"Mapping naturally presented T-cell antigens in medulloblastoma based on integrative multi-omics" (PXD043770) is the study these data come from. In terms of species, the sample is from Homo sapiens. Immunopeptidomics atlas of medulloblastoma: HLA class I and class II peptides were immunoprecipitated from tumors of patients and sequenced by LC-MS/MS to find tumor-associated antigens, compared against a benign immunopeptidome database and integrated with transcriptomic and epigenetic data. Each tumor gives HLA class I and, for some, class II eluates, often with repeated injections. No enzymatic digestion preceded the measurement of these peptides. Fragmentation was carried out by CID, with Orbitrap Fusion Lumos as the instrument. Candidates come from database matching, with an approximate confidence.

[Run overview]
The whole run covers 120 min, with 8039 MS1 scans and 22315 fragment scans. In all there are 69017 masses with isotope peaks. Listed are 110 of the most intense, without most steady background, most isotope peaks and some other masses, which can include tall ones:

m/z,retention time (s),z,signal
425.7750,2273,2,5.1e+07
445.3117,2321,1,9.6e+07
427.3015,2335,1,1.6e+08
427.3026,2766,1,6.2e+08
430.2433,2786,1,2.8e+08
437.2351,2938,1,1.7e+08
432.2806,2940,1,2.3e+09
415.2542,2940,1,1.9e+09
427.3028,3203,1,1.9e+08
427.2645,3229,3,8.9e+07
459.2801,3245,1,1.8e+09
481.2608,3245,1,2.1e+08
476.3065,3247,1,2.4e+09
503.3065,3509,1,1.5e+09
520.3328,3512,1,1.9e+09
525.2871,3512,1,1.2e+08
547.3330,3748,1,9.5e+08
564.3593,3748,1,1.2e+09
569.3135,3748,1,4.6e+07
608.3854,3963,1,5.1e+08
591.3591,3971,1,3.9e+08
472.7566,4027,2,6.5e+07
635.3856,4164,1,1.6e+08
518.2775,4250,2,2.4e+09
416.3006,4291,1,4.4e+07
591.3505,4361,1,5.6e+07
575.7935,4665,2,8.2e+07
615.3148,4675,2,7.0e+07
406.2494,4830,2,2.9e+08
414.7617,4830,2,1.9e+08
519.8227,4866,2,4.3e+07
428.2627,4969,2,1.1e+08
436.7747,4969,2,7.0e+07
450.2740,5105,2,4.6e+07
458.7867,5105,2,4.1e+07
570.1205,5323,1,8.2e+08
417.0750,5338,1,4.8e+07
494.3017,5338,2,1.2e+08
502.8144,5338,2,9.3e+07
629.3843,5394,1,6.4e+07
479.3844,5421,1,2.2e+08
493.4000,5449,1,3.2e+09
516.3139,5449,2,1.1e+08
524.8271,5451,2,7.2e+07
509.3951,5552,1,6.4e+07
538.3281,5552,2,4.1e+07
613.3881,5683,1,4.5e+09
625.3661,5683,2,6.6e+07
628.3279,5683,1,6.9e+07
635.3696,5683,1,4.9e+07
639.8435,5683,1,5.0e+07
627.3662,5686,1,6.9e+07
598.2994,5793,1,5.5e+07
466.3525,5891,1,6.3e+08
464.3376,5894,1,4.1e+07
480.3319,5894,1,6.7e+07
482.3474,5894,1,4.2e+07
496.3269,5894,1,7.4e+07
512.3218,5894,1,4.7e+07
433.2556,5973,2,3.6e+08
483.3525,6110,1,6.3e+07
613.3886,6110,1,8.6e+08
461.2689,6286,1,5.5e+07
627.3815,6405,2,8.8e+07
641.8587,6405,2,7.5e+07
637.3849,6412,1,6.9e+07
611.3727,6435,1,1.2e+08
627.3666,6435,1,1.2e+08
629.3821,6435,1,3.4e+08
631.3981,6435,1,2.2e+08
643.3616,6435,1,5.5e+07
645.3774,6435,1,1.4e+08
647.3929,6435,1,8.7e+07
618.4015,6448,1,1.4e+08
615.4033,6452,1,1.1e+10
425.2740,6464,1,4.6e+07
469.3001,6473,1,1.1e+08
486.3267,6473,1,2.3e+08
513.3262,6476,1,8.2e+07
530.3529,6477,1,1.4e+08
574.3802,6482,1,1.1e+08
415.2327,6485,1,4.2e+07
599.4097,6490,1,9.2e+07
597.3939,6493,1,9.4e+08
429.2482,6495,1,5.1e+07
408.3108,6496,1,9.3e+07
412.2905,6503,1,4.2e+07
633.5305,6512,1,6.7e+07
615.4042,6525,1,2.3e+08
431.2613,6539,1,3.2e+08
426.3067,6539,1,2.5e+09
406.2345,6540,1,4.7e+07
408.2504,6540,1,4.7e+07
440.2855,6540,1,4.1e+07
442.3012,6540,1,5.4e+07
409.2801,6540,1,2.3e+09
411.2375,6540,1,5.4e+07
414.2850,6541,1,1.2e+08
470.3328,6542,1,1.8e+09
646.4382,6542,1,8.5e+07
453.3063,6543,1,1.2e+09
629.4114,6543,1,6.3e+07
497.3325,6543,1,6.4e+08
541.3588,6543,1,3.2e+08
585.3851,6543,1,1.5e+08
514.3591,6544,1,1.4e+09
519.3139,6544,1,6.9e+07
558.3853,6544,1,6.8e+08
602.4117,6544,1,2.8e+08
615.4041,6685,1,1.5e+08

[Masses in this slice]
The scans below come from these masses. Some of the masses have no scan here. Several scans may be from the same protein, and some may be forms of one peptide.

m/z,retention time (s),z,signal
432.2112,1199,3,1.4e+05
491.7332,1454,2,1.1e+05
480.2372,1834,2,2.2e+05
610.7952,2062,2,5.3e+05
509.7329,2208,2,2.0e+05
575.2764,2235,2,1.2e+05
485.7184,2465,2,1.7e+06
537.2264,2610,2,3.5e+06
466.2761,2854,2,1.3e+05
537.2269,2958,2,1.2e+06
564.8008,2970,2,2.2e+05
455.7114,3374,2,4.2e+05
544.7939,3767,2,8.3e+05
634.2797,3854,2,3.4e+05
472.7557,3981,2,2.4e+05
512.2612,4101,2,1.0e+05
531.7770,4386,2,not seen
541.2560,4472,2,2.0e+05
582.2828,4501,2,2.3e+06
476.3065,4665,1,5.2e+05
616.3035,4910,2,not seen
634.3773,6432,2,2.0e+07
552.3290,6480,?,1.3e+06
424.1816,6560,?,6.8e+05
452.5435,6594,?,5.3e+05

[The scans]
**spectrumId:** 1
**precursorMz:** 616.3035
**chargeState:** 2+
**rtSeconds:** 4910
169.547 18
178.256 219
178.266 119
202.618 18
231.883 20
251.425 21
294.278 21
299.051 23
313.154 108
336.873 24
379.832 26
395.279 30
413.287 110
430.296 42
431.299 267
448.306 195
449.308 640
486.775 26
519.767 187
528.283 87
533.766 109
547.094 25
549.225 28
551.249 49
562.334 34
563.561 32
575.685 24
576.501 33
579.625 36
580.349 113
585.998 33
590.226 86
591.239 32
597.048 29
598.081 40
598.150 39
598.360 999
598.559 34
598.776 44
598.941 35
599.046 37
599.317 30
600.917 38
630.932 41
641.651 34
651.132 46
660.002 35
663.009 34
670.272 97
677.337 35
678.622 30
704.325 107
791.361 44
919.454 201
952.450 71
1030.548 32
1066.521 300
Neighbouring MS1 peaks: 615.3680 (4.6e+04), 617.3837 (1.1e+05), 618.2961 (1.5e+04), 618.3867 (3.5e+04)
ID: AEQDFISKFF
Conf.: 99%
From: Exocyst complex component 1 (EXOC1, Q9NV70)
Assigned peaks: 1066.521: b9 | 919.454: b8 | 533.766: b9++ | 313.154: y2 | 704.325: b6 | 528.283: y4 | 791.361: b7 | 591.239: b5

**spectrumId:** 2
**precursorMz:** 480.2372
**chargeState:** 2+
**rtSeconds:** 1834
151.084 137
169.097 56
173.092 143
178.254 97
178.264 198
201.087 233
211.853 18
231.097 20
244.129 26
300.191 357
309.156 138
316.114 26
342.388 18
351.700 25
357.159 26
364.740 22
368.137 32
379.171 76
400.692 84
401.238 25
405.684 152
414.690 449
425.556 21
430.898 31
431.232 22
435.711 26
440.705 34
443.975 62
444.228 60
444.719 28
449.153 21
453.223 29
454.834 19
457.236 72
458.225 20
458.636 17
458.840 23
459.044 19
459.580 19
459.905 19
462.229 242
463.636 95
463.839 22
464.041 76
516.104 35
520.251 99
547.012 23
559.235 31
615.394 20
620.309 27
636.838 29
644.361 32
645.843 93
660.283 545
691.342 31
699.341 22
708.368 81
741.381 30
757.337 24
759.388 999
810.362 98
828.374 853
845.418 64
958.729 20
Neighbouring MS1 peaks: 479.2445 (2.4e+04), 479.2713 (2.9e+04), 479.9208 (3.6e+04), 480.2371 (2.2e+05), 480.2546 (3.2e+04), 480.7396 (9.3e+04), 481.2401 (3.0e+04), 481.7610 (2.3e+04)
ID: AEDKDTPAL
Conf.: 99%
From: E3 ubiquitin-protein ligase HUWE1 (HUWE1, Q7Z6Z7)
Assigned peaks: 759.388: y7 | 828.374: b8 | 660.283: b6 | 414.690: b8++ | 300.191: y3 | 201.087: b2 | 405.684: b8-H2O++ | 173.092: a2 | 810.362: b8-H2O | 379.171: b7++ | 169.097: internal PA | 644.361: y6 | 559.235: b5 | 741.381: y7-H2O | 444.719: y8++ | 244.129: internal DK | 316.114: b3 | 435.711: y8-H2O++ | 401.238: y4 | 757.337: b7

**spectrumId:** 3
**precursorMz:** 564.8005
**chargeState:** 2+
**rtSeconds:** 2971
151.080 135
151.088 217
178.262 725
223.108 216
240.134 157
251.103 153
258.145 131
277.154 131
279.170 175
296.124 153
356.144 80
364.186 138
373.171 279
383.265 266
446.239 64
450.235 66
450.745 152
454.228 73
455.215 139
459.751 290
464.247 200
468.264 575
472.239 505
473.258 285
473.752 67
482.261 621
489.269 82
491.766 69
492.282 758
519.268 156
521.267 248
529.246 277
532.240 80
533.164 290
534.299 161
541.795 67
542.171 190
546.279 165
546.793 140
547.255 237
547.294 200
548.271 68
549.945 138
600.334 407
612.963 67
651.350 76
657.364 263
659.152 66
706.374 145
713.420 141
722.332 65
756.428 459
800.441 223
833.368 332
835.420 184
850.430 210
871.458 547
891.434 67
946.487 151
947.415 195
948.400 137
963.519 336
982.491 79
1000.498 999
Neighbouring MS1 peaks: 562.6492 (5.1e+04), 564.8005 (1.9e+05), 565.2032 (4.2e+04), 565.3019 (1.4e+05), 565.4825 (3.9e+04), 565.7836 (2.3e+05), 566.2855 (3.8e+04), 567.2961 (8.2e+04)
ID: KEDVKSYLF
Conf.: 99%
From: Excitatory amino acid transporter 1 (SLC1A3, P43003)
Assigned peaks: 1000.498: y8 | 492.282: internal KSYL | 482.261: b8++ | 871.458: y7 | 472.239: b4 | 756.428: y6 | 600.334: b5 | 963.519: b8 | 473.258: b8-H2O++ | 373.171: b3 | 657.364: y5 | 223.108: internal SY-CO | 850.430: b7 | 279.170: y2 | 240.134: b2-H2O | 251.103: internal SY | 946.487: b8-NH3 | 455.215: b4-NH3 | 364.186: internal SYL | 277.154: internal YL | 258.145: b2 | 356.144: b3-NH3 | 982.491: y8-H2O | 454.228: b4-H2O | 473.752: b8-NH3++

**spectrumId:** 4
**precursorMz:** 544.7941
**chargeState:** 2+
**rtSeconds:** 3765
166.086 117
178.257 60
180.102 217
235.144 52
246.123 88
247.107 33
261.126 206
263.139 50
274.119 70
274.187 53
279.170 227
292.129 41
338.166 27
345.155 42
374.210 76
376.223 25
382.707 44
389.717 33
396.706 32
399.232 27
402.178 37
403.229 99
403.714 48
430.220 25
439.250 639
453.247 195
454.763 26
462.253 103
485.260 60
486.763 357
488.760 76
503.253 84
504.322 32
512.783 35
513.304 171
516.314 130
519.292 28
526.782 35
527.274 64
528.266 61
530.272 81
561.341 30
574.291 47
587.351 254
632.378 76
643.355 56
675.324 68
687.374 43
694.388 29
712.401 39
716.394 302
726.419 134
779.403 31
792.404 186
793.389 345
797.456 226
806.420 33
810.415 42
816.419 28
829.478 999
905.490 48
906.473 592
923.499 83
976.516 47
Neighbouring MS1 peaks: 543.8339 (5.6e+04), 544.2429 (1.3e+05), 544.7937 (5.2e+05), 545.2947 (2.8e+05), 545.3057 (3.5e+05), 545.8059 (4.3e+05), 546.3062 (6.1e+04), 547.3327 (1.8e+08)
ID: QYAGKYVLF
Conf.: 99%
From: Glutathione peroxidase 3 (GPX3, P22352)
Assigned peaks: 906.473: b8-NH3 | 793.389: b7-NH3 | 279.170: y2 | 797.456: y7 | 453.247: b8-H2O++ | 792.404: b7-H2O | 726.419: y6 | 166.086: y1 | 462.253: b8++ | 923.499: b8 | 530.272: b5-H2O | 274.119: b2-H2O | 905.490: b8-H2O | 810.415: b7 | 345.155: b3-H2O | 292.129: b2 | 402.178: b4-H2O | 504.322: internal KYVL | 396.706: b7-H2O++ | 399.232: y7++ | 376.223: internal YVL

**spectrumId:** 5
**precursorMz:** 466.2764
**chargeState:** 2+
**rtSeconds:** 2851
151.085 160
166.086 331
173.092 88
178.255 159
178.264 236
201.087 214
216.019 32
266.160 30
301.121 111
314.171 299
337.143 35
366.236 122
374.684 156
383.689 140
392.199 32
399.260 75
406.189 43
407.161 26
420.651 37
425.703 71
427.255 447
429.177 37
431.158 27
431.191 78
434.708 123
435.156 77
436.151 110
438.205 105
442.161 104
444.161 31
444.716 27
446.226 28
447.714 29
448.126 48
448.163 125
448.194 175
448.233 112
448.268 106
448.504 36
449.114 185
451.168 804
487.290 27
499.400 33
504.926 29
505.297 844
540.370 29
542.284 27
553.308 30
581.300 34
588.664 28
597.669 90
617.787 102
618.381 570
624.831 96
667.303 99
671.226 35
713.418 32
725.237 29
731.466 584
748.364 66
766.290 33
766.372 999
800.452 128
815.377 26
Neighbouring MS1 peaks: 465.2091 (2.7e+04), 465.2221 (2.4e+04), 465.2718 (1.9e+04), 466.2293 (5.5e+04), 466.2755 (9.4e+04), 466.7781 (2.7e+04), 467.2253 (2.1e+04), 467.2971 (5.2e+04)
ID: AEILGKTSL
Conf.: 99%
From: Junctional adhesion molecule C (JAM3, Q9BX67)
Assigned peaks: 505.297: y5 | 731.466: y7 | 618.381: y6 | 427.255: b4 | 314.171: b3 | 201.087: b2 | 800.452: b8 | 366.236: y7++ | 173.092: a2 | 399.260: a4 | 713.418: b7 | 487.290: y5-H2O

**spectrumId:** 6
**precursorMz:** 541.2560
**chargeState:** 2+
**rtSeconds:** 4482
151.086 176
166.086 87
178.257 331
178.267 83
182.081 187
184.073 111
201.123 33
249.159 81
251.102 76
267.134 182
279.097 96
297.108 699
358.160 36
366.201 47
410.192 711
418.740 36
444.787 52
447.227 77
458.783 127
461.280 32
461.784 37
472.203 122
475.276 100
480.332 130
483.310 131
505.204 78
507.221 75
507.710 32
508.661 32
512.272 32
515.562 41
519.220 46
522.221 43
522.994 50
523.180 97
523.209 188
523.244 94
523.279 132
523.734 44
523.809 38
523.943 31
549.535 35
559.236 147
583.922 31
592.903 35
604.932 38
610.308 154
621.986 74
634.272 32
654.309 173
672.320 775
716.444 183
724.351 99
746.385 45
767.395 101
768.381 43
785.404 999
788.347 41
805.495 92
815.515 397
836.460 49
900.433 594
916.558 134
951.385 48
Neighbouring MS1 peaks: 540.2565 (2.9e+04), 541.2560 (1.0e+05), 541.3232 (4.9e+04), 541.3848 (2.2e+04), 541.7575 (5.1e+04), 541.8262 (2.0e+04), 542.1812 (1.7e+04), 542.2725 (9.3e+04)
ID: DEINSIIDY
Conf.: 99%
From: Laminin subunit alpha-2 (LAMA2, P24043)
Assigned peaks: 785.404: b7 | 672.320: b6 | 410.192: y3 | 297.108: y2 | 900.433: b8 | 182.081: y1 | 654.309: b6-H2O | 610.308: y5 | 559.236: b5 | 523.279: y4 | 472.203: b4 | 767.395: b7-H2O | 724.351: y6 | 279.097: y2-H2O | 768.381: b7-NH3 | 358.160: b3 | 201.123: internal SI

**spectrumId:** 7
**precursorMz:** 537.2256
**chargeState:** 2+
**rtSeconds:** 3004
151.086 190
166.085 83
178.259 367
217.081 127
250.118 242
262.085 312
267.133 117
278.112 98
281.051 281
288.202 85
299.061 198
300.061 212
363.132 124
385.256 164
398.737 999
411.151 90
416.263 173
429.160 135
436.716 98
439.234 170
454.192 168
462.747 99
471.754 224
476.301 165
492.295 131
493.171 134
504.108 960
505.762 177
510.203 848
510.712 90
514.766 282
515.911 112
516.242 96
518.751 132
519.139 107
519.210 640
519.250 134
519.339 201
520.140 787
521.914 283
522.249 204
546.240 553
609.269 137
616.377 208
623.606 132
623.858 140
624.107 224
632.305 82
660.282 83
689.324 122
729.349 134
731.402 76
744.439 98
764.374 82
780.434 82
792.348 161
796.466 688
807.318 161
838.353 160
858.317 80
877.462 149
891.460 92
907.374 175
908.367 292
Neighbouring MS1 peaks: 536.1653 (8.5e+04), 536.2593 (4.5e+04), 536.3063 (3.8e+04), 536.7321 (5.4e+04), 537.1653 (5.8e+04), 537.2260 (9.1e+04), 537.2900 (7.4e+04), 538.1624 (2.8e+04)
ID: SELSDQM[Oxidation]TF
Conf.: 90%
From: UDP-glucuronosyltransferase 2B4 (UGT2B4, P06133)
Assigned peaks: 908.367: b8 | 807.318: b7 | 217.081: b2 | 267.133: y2 | 166.085: y1 | 660.282: b6

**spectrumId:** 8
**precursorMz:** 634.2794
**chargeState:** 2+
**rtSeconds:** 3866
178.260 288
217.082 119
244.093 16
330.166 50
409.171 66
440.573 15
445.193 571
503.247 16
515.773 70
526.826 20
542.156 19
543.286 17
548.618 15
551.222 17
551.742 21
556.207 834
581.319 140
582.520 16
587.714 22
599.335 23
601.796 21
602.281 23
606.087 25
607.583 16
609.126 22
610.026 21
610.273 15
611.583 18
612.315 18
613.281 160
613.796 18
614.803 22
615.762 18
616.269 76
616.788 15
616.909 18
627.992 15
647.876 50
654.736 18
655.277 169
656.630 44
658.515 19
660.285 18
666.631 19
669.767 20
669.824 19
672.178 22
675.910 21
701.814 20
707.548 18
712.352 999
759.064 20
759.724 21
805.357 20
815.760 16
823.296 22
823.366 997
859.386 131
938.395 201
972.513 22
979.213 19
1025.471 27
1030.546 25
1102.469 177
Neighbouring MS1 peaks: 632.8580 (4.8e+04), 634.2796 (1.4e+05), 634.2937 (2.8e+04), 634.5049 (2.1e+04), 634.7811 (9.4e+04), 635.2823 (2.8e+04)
ID: SELDPAVM[Oxidation]DQF
Conf.: 99%
From: S-adenosylmethionine decarboxylase proenzyme (AMD1, P17707)
Assigned peaks: 712.352: b7 | 823.366: y7 | 556.207: y4 | 445.193: b4 | 938.395: y8 | 1102.469: b10 | 655.277: y5 | 613.281: b6 | 859.386: b8 | 217.082: b2 | 409.171: y3 | 330.166: b3 | 602.281: precursor-CH4SO++ | 805.357: y7-H2O | 244.093: internal DQ

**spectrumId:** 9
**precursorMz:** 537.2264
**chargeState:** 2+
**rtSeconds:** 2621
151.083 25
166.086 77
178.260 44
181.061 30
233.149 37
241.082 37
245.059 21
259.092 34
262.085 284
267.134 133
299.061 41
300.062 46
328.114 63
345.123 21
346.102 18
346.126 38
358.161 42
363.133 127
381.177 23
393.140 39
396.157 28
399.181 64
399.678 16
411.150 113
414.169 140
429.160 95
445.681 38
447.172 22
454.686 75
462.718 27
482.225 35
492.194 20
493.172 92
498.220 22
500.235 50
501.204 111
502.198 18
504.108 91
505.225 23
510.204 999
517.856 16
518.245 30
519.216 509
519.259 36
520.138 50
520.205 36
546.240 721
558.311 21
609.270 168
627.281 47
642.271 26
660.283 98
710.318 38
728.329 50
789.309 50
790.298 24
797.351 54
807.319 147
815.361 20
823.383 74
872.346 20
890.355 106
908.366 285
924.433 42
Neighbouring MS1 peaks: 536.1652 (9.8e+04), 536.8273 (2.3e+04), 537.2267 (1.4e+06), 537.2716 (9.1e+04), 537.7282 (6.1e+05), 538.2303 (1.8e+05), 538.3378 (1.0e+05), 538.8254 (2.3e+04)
The same precursor as scan 7, but 6 min earlier. Recurring here: scan 7's b6, b7, b8, y1 and y2.
ID: SELSDQM[Oxidation]TF
Conf.: 90%
From: UDP-glucuronosyltransferase 2B4 (UGT2B4, P06133)
Assigned peaks: 908.366: b8 | 807.319: b7 | 414.169: y3 | 267.134: y2 | 890.355: b8-H2O | 660.283: b6 | 166.086: y1 | 789.309: b7-H2O | 396.157: y3-H2O | 642.271: b6-H2O | 790.298: b7-NH3 | 505.225: precursor-CH4SO++

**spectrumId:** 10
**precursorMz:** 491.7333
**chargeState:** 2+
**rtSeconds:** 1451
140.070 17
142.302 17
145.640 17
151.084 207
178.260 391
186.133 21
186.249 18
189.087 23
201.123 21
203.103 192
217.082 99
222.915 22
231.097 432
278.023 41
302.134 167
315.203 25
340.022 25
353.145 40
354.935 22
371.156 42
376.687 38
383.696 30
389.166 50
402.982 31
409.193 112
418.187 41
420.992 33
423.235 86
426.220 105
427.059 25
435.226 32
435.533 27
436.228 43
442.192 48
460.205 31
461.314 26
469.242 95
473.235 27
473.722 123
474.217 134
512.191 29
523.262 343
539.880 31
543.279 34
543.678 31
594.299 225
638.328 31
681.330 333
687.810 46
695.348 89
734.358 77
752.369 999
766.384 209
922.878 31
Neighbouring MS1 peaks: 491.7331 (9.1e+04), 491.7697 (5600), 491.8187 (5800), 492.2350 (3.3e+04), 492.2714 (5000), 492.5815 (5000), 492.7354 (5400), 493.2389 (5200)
ID: TEASASNRF
Conf.: 99%
From: E3 ubiquitin-protein ligase RNF115 (RNF115, Q9Y4L5)
Assigned peaks: 752.369: y7 | 231.097: b2 | 523.262: y4 | 681.330: y6 | 594.299: y5 | 203.103: a2 | 302.134: b3 | 409.193: b8++ | 734.358: y7-H2O | 389.166: b4 | 442.192: b5-H2O | 436.228: y3 | 371.156: b4-H2O | 376.687: y7++ | 460.205: b5

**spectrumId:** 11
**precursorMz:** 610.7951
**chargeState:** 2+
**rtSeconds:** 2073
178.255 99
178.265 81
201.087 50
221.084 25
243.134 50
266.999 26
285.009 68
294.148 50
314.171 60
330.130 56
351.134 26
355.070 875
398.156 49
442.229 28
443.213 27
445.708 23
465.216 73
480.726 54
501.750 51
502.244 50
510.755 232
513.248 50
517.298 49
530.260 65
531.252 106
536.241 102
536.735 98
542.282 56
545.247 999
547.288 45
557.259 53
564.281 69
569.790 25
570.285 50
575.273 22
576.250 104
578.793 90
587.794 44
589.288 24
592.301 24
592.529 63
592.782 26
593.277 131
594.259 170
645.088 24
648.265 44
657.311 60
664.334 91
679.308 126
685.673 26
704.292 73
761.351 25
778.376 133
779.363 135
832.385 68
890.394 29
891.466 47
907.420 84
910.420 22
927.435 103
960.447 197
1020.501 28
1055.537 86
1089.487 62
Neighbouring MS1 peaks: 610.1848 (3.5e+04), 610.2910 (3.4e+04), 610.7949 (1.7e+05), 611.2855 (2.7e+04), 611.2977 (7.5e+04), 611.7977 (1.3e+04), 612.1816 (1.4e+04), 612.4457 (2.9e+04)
ID: AEEIVDGNVKM[Oxidation]
Conf.: 99%
From: Alpha-actinin-1 (ACTN1, P12814) (or a close relative)
Assigned peaks: 510.755: y9++ | 778.376: y7 | 679.308: y6 | 927.435: b9 | 578.793: precursor-CH4SO++ | 1055.537: b10 | 564.281: y5 | 657.311: b6 | 330.130: b3 | 542.282: b5 | 501.750: y9-H2O++ | 502.244: y9-NH3++ | 294.148: y2 | 201.087: b2 | 891.466: y8 | 1020.501: y9 | 443.213: b4 | 761.351: y7-NH3 | 575.273: y10++ | 910.420: b9-NH3
Further peaks fit a co-eluting peptide: AEIQDM[Oxidation]KQEL/2 at m/z 610.80, with 314.171: b3 | 442.229: b4 | 517.298: y4 | 557.259: b5 | 664.334: y5 | 704.292: b6 | 779.363: y6 | 832.385: b7 | 907.420: y7 | 960.447: b8 | 1089.487: b9

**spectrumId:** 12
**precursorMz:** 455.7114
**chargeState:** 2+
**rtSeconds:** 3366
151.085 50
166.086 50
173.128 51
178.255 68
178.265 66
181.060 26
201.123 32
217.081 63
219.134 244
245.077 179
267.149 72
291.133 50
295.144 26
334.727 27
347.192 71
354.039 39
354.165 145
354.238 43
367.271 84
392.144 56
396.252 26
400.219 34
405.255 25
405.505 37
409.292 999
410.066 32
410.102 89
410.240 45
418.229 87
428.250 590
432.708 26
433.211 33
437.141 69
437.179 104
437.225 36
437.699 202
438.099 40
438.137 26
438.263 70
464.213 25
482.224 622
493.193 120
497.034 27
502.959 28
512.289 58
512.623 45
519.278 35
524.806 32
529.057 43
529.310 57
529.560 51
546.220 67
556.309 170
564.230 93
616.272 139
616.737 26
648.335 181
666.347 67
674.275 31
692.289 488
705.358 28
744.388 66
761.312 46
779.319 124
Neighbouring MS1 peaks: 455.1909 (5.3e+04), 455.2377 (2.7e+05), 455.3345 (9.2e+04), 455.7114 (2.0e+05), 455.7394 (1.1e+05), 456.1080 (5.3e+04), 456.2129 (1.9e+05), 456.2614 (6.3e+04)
ID: DEFTAQSI
Conf.: 99%
From: RAC-beta serine/threonine-protein kinase (AKT2, P31751)
Assigned peaks: 692.289: b6 | 219.134: y2 | 648.335: y6-H2O | 245.077: b2 | 779.319: b7 | 493.193: b4 | 564.230: b5 | 418.229: y4 | 347.192: y3 | 666.347: y6 | 546.220: b5-H2O | 217.081: a2 | 392.144: b3 | 761.312: b7-H2O | 519.278: y5 | 400.219: y4-H2O | 201.123: y2-H2O | 674.275: b6-H2O
Further peaks fit a co-eluting peptide: VSAGIQTSF/2 at m/z 455.24, with 166.086: y1 | 354.165: y3 | 428.250: b5 | 482.224: y4 | 556.309: b6 | 744.388: b8

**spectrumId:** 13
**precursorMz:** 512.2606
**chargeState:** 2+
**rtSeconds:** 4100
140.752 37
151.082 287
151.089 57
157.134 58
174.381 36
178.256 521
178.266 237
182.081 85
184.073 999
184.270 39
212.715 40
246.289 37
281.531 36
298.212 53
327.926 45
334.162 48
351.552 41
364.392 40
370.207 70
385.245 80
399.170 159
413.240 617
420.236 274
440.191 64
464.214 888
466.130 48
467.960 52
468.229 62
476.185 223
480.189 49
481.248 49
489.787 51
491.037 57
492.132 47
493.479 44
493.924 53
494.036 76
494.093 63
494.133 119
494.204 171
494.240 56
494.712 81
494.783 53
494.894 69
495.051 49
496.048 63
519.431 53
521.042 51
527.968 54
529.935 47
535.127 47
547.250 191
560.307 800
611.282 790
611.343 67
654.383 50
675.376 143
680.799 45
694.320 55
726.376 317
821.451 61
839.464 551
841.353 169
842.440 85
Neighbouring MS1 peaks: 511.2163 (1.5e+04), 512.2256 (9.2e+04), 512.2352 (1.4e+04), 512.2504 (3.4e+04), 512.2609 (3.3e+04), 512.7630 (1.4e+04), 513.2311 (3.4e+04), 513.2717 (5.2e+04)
ID: IEAVFPGQY
Conf.: 90%
From: Phospholipid-transporting ATPase ABCA1 (ABCA1, O95477)
Assigned peaks: 464.214: y4 | 560.307: b5 | 611.282: y5 | 413.240: b4 | 182.081: y1 | 842.440: b8 | 385.245: a4
Further peaks fit a co-eluting peptide: FEGNVFM[Oxidation]Y/2 at m/z 511.72, with 476.185: y3 | 547.250: b5 | 694.320: b6 | 841.353: b7

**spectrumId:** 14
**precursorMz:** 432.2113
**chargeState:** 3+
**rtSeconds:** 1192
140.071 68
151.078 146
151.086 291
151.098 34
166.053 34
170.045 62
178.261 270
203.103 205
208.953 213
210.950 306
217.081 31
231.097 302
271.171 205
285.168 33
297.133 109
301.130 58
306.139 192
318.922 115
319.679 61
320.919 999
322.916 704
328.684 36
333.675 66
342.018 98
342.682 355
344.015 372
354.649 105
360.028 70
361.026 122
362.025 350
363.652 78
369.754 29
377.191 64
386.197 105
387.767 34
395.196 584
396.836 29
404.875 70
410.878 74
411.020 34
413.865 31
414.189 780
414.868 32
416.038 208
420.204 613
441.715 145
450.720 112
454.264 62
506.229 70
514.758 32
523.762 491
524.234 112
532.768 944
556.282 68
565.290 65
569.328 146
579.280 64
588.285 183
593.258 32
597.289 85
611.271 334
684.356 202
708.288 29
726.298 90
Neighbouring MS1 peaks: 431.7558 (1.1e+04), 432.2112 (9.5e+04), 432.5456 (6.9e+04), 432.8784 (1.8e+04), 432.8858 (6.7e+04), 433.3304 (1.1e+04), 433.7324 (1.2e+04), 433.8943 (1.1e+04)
ID: TEKPIDSETKM[Oxidation]
Conf.: 99%
From: Excitatory amino acid transporter 1 (SLC1A3, P43003)
Assigned peaks: 532.768: y9++ | 395.196: y3 | 523.762: y9-H2O++ | 342.682: b6++ | 611.271: y5 | 231.097: b2 | 203.103: a2 | 684.356: b6 | 306.139: y5++ | 588.285: y10-H2O++ | 569.328: b5 | 441.715: b8-H2O++ | 524.234: y4 | 450.720: b8++ | 297.133: y5-H2O++ | 354.649: y6-H2O++ | 386.197: b7++ | 726.298: y6 | 597.289: y10++ | 363.652: y6++ | 410.878: precursor-CH4SO+++ | 506.229: y4-H2O | 556.282: b10-H2O++ | 333.675: b6-H2O++ | 565.290: b10++ | 454.264: internal KPID | 166.053: y1 | 285.168: b5++ | 593.258: y5-H2O | 217.081: internal SE | 708.288: y6-H2O

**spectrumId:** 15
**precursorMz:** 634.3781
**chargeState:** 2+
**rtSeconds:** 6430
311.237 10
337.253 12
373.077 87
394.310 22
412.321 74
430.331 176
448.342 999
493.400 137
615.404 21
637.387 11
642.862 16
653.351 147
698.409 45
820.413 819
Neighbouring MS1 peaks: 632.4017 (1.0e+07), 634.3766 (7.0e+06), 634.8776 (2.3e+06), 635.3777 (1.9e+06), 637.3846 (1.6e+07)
ID: none found

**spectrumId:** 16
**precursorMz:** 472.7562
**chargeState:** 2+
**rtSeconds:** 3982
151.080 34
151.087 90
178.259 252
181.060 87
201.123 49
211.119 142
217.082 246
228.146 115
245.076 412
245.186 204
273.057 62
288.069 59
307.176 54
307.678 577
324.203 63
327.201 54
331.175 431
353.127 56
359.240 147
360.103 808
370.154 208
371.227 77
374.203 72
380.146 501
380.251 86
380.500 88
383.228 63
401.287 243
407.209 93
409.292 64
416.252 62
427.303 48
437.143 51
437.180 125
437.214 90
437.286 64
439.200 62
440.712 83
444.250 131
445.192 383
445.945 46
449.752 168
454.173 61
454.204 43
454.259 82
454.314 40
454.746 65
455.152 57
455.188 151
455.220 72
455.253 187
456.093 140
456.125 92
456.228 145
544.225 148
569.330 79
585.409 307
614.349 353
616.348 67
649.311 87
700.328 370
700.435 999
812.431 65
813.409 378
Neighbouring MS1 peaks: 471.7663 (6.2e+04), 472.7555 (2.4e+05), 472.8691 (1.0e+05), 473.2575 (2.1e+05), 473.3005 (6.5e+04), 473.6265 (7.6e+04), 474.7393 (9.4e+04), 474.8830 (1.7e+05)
ID: DEDIARLL
Conf.: 99%
From: Coiled-coil domain-containing protein 50 (CCDC50, Q8IVM0)
Assigned peaks: 700.435: y6 | 360.103: b3 | 245.076: b2 | 813.409: b7 | 700.328: b6 | 585.409: y5 | 217.082: a2 | 401.287: y3 | 245.186: y2 | 544.225: b5 | 407.209: b7++ | 454.314: y4-H2O

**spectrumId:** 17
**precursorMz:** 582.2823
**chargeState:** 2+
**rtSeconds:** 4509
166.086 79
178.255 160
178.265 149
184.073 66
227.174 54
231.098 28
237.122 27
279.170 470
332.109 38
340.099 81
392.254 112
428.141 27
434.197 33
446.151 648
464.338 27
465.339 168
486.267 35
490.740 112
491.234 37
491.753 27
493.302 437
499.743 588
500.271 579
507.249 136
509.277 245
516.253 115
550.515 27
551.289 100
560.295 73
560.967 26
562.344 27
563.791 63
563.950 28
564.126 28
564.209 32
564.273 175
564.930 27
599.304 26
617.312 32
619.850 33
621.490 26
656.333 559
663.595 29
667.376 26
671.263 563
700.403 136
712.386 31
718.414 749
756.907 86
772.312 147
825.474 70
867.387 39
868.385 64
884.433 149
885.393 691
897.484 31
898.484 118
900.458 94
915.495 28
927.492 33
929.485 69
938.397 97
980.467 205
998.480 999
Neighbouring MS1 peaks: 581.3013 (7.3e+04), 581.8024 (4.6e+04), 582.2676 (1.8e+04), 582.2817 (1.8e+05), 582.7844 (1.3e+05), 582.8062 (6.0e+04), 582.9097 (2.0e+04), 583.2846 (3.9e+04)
ID: SEDNPQTLLF
Conf.: 99%
From: Nucleolar RNA helicase 2 (DDX21, Q9NR30) (or a close relative)
Assigned peaks: 998.480: b9 | 718.414: y6 | 885.393: b8 | 446.151: b4 | 671.263: b6 | 279.170: y2 | 493.302: y4 | 980.467: b9-H2O | 772.312: b7 | 700.403: y6-H2O | 392.254: y3 | 166.086: y1 | 227.174: internal LL | 867.387: b8-H2O | 332.109: b3 | 428.141: b4-H2O

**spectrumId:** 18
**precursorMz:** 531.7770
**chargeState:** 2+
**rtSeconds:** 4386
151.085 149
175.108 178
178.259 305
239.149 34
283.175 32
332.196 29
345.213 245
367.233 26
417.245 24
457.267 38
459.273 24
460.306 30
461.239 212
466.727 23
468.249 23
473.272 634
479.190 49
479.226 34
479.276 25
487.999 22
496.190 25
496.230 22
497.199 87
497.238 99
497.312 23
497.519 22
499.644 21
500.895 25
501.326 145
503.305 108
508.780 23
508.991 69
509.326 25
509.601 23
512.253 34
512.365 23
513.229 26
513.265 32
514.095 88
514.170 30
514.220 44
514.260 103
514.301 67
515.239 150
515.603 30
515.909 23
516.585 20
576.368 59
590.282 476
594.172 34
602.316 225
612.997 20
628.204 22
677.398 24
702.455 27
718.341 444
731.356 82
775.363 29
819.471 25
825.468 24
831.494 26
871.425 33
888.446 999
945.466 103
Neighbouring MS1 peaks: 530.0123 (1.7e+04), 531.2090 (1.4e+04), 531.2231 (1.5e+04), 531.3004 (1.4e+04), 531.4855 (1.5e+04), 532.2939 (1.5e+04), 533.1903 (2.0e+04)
ID: ALFEEQGIGV
Conf.: 99%
From: Phospholipid-transporting ATPase ABCA1 (ABCA1, O95477)
Assigned peaks: 888.446: b8 | 473.272: y5 | 590.282: b5 | 718.341: b6 | 345.213: y4 | 602.316: y6 | 461.239: b4 | 175.108: y2 | 945.466: b9 | 731.356: y7 | 871.425: b8-NH3 | 775.363: b7 | 332.196: b3

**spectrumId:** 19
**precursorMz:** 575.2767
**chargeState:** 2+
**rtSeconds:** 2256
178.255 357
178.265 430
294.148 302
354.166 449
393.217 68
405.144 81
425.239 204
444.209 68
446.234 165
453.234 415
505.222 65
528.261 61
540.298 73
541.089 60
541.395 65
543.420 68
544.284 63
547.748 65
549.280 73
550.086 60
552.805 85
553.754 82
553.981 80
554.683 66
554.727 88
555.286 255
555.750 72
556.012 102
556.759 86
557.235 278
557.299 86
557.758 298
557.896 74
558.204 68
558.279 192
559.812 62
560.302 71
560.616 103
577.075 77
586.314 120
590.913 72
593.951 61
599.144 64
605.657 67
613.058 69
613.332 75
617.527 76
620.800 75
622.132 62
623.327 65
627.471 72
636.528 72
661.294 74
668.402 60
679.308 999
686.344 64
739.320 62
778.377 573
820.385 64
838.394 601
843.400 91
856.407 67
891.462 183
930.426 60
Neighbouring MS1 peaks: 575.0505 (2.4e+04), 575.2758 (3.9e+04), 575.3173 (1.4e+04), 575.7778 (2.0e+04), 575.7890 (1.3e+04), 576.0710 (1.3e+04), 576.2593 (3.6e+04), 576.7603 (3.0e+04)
Compared with scan 11, this peptide measures about 71.04 Da lighter. Recurring here: that scan's y2, y6, y7 and y8. Shifted by that mass: that scan's b9 to 856.407 (b8 here).
ID: EEIVDGNVKM[Oxidation]
Conf.: 99%
From: Alpha-actinin-1 (ACTN1, P12814) (or a close relative)
Assigned peaks: 679.308: y6 | 838.394: b8-H2O | 778.377: y7 | 354.166: b3-H2O | 453.234: b4-H2O | 294.148: y2 | 891.462: y8 | 446.234: y8++ | 661.294: y6-H2O | 393.217: y3 | 856.407: b8 | 739.320: b7-H2O

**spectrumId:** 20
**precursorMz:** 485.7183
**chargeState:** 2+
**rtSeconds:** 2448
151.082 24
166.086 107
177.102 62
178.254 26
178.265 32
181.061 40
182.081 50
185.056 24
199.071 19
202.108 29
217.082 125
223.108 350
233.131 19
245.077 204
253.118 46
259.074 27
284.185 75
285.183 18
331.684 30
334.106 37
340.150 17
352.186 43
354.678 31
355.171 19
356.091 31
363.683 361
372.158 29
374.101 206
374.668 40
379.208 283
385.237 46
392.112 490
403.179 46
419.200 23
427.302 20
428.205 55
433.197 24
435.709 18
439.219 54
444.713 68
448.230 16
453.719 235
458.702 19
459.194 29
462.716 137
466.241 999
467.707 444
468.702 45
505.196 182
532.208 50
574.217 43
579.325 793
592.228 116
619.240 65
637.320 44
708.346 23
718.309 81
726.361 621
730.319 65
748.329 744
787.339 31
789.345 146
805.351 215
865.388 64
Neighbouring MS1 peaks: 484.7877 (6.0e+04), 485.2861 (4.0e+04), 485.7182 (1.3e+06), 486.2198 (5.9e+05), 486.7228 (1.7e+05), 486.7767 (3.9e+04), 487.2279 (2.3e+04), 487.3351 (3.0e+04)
ID: DEM[Oxidation]LSRGF
Conf.: 99%
From: Eukaryotic initiation factor 4A-I (EIF4A1, P60842) (or a close relative)
Assigned peaks: 466.241: y4 | 579.325: y5 | 748.329: b6 | 726.361: y6 | 392.112: b3 | 363.683: y6++ | 223.108: y2 | 379.208: y3 | 453.719: precursor-CH4SO++ | 805.351: b7 | 374.101: b3-H2O | 245.077: b2 | 505.196: b4 | 217.082: a2 | 592.228: b5 | 166.086: y1 | 730.319: b6-H2O | 428.205: y7++ | 403.179: b7++ | 574.217: b5-H2O | 374.668: b6++ | 787.339: b7-H2O | 354.678: y6-H2O++ | 331.684: y6-CH4SO++ | 708.346: y6-H2O | 419.200: y7-H2O++ | 355.171: y6-NH3++ | 448.230: y4-H2O

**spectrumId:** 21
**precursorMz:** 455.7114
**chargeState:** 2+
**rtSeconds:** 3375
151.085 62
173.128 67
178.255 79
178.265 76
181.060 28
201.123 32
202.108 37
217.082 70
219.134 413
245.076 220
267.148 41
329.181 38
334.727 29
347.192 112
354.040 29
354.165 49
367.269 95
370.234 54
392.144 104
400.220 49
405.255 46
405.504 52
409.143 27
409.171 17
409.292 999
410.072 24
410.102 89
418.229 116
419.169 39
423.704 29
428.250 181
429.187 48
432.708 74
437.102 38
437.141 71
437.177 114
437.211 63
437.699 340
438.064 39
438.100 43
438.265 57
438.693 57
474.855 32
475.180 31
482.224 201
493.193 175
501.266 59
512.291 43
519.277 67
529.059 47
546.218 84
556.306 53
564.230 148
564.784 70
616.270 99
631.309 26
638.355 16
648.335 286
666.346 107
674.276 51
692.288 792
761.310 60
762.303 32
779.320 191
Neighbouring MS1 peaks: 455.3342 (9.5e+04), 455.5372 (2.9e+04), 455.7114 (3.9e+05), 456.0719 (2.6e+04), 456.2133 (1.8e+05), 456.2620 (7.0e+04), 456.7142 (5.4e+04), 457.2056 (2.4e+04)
The same precursor as scan 12 and at about the same time. Shared peaks include that scan's b5, b6, b7, y2, y3, y4, y5 and y6.
ID: DEFTAQSI
Conf.: 99%
From: RAC-beta serine/threonine-protein kinase (AKT2, P31751)
Assigned peaks: 692.288: b6 | 219.134: y2 | 648.335: y6-H2O | 245.076: b2 | 779.320: b7 | 493.193: b4 | 564.230: b5 | 418.229: y4 | 347.192: y3 | 666.346: y6 | 392.144: b3 | 546.218: b5-H2O | 217.082: a2 | 519.277: y5 | 761.310: b7-H2O | 501.266: y5-H2O | 674.276: b6-H2O | 400.220: y4-H2O | 329.181: y3-H2O | 201.123: y2-H2O | 475.180: b4-H2O
Further peaks fit a co-eluting peptide: VSAGIQTSF/2 at m/z 455.24, with 354.165: y3 | 428.250: b5 | 482.224: y4 | 556.306: b6

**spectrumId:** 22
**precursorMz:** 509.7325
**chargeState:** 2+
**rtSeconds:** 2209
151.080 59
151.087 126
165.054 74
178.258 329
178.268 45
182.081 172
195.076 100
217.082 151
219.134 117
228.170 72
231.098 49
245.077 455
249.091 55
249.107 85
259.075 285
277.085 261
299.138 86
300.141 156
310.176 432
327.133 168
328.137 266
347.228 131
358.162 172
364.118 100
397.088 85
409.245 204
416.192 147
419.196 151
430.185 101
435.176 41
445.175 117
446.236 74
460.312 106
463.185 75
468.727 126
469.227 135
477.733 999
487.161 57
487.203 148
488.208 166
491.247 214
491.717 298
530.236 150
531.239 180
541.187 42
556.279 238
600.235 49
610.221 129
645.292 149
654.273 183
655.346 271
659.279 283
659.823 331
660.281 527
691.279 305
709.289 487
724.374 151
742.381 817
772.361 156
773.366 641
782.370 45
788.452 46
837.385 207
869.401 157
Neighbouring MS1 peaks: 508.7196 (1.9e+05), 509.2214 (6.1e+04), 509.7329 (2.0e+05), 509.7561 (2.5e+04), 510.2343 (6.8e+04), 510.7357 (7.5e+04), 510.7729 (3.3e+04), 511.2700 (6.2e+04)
ID: M[Oxidation]ESLTKMY
Conf.: 40%
From: E3 ubiquitin-protein ligase HUWE1 (HUWE1, Q7Z6Z7), if the peptide is right
Assigned peaks: 477.733: precursor-CH4SO++ | 742.381: y6 | 259.075: b2-H2O | 655.346: y5 | 277.085: b2 | 837.385: b7 | 182.081: y1 | 419.196: b7++ | 724.374: y6-H2O | 364.118: b3 | 249.091: a2
Further peaks fit a co-eluting peptide: DEIENPHY/2 at m/z 508.72, with 245.077: b2 | 358.162: b3 | 416.192: y3 | 487.203: b4 | 530.236: y4 | 659.279: y5 | 772.361: y6

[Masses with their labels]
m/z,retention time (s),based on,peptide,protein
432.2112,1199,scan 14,TEKPIDSETKM[Oxidation],SLC1A3
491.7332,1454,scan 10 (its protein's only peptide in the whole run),TEASASNRF,RNF115 (rests on one peptide)
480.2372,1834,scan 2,AEDKDTPAL,HUWE1
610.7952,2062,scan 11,AEEIVDGNVKM[Oxidation],ACTN1 (or a close relative)
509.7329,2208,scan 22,M[Oxidation]ESLTKMY (only a guess),"HUWE1, if the peptide is right"
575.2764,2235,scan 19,EEIVDGNVKM[Oxidation],ACTN1 (or a close relative)
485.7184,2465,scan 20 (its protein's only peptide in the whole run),DEM[Oxidation]LSRGF,EIF4A1 (or a close relative) (rests on one peptide)
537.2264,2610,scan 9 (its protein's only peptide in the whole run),SELSDQM[Oxidation]TF,UGT2B4 (rests on one peptide)
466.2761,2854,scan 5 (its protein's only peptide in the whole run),AEILGKTSL,JAM3 (rests on one peptide)
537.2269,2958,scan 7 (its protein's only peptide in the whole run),SELSDQM[Oxidation]TF,UGT2B4 (rests on one peptide)
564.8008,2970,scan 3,KEDVKSYLF,SLC1A3
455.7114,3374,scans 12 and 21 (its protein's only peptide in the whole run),DEFTAQSI,AKT2 (rests on one peptide)
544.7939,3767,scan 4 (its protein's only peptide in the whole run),QYAGKYVLF,GPX3 (rests on one peptide)
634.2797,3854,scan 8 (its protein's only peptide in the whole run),SELDPAVM[Oxidation]DQF,AMD1 (rests on one peptide)
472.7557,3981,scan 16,DEDIARLL,CCDC50
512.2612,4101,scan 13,IEAVFPGQY,ABCA1
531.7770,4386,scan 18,ALFEEQGIGV,ABCA1
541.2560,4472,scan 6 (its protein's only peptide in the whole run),DEINSIIDY,LAMA2 (rests on one peptide)
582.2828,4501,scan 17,SEDNPQTLLF,DDX21 (or a close relative)
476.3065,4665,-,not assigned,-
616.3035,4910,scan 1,AEQDFISKFF,EXOC1
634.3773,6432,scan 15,not assigned,-
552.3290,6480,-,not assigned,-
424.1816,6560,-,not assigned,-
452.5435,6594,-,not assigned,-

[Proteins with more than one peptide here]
- Scans 3 and 14: 2 peptides of Excitatory amino acid transporter 1 (SLC1A3, P43003). These scans cover residues 38-46 and 532-542 of its 542 residues.
- Scans 11 and 19: 2 peptides of Alpha-actinin-1 (ACTN1, P12814). These scans cover residues 112-122 of its 892 residues. Each could also come from a close relative.
- Scans 13 and 18: 2 peptides of Phospholipid-transporting ATPase ABCA1 (ABCA1, O95477). These scans cover residues 795-804 and 842-850 of its 2261 residues.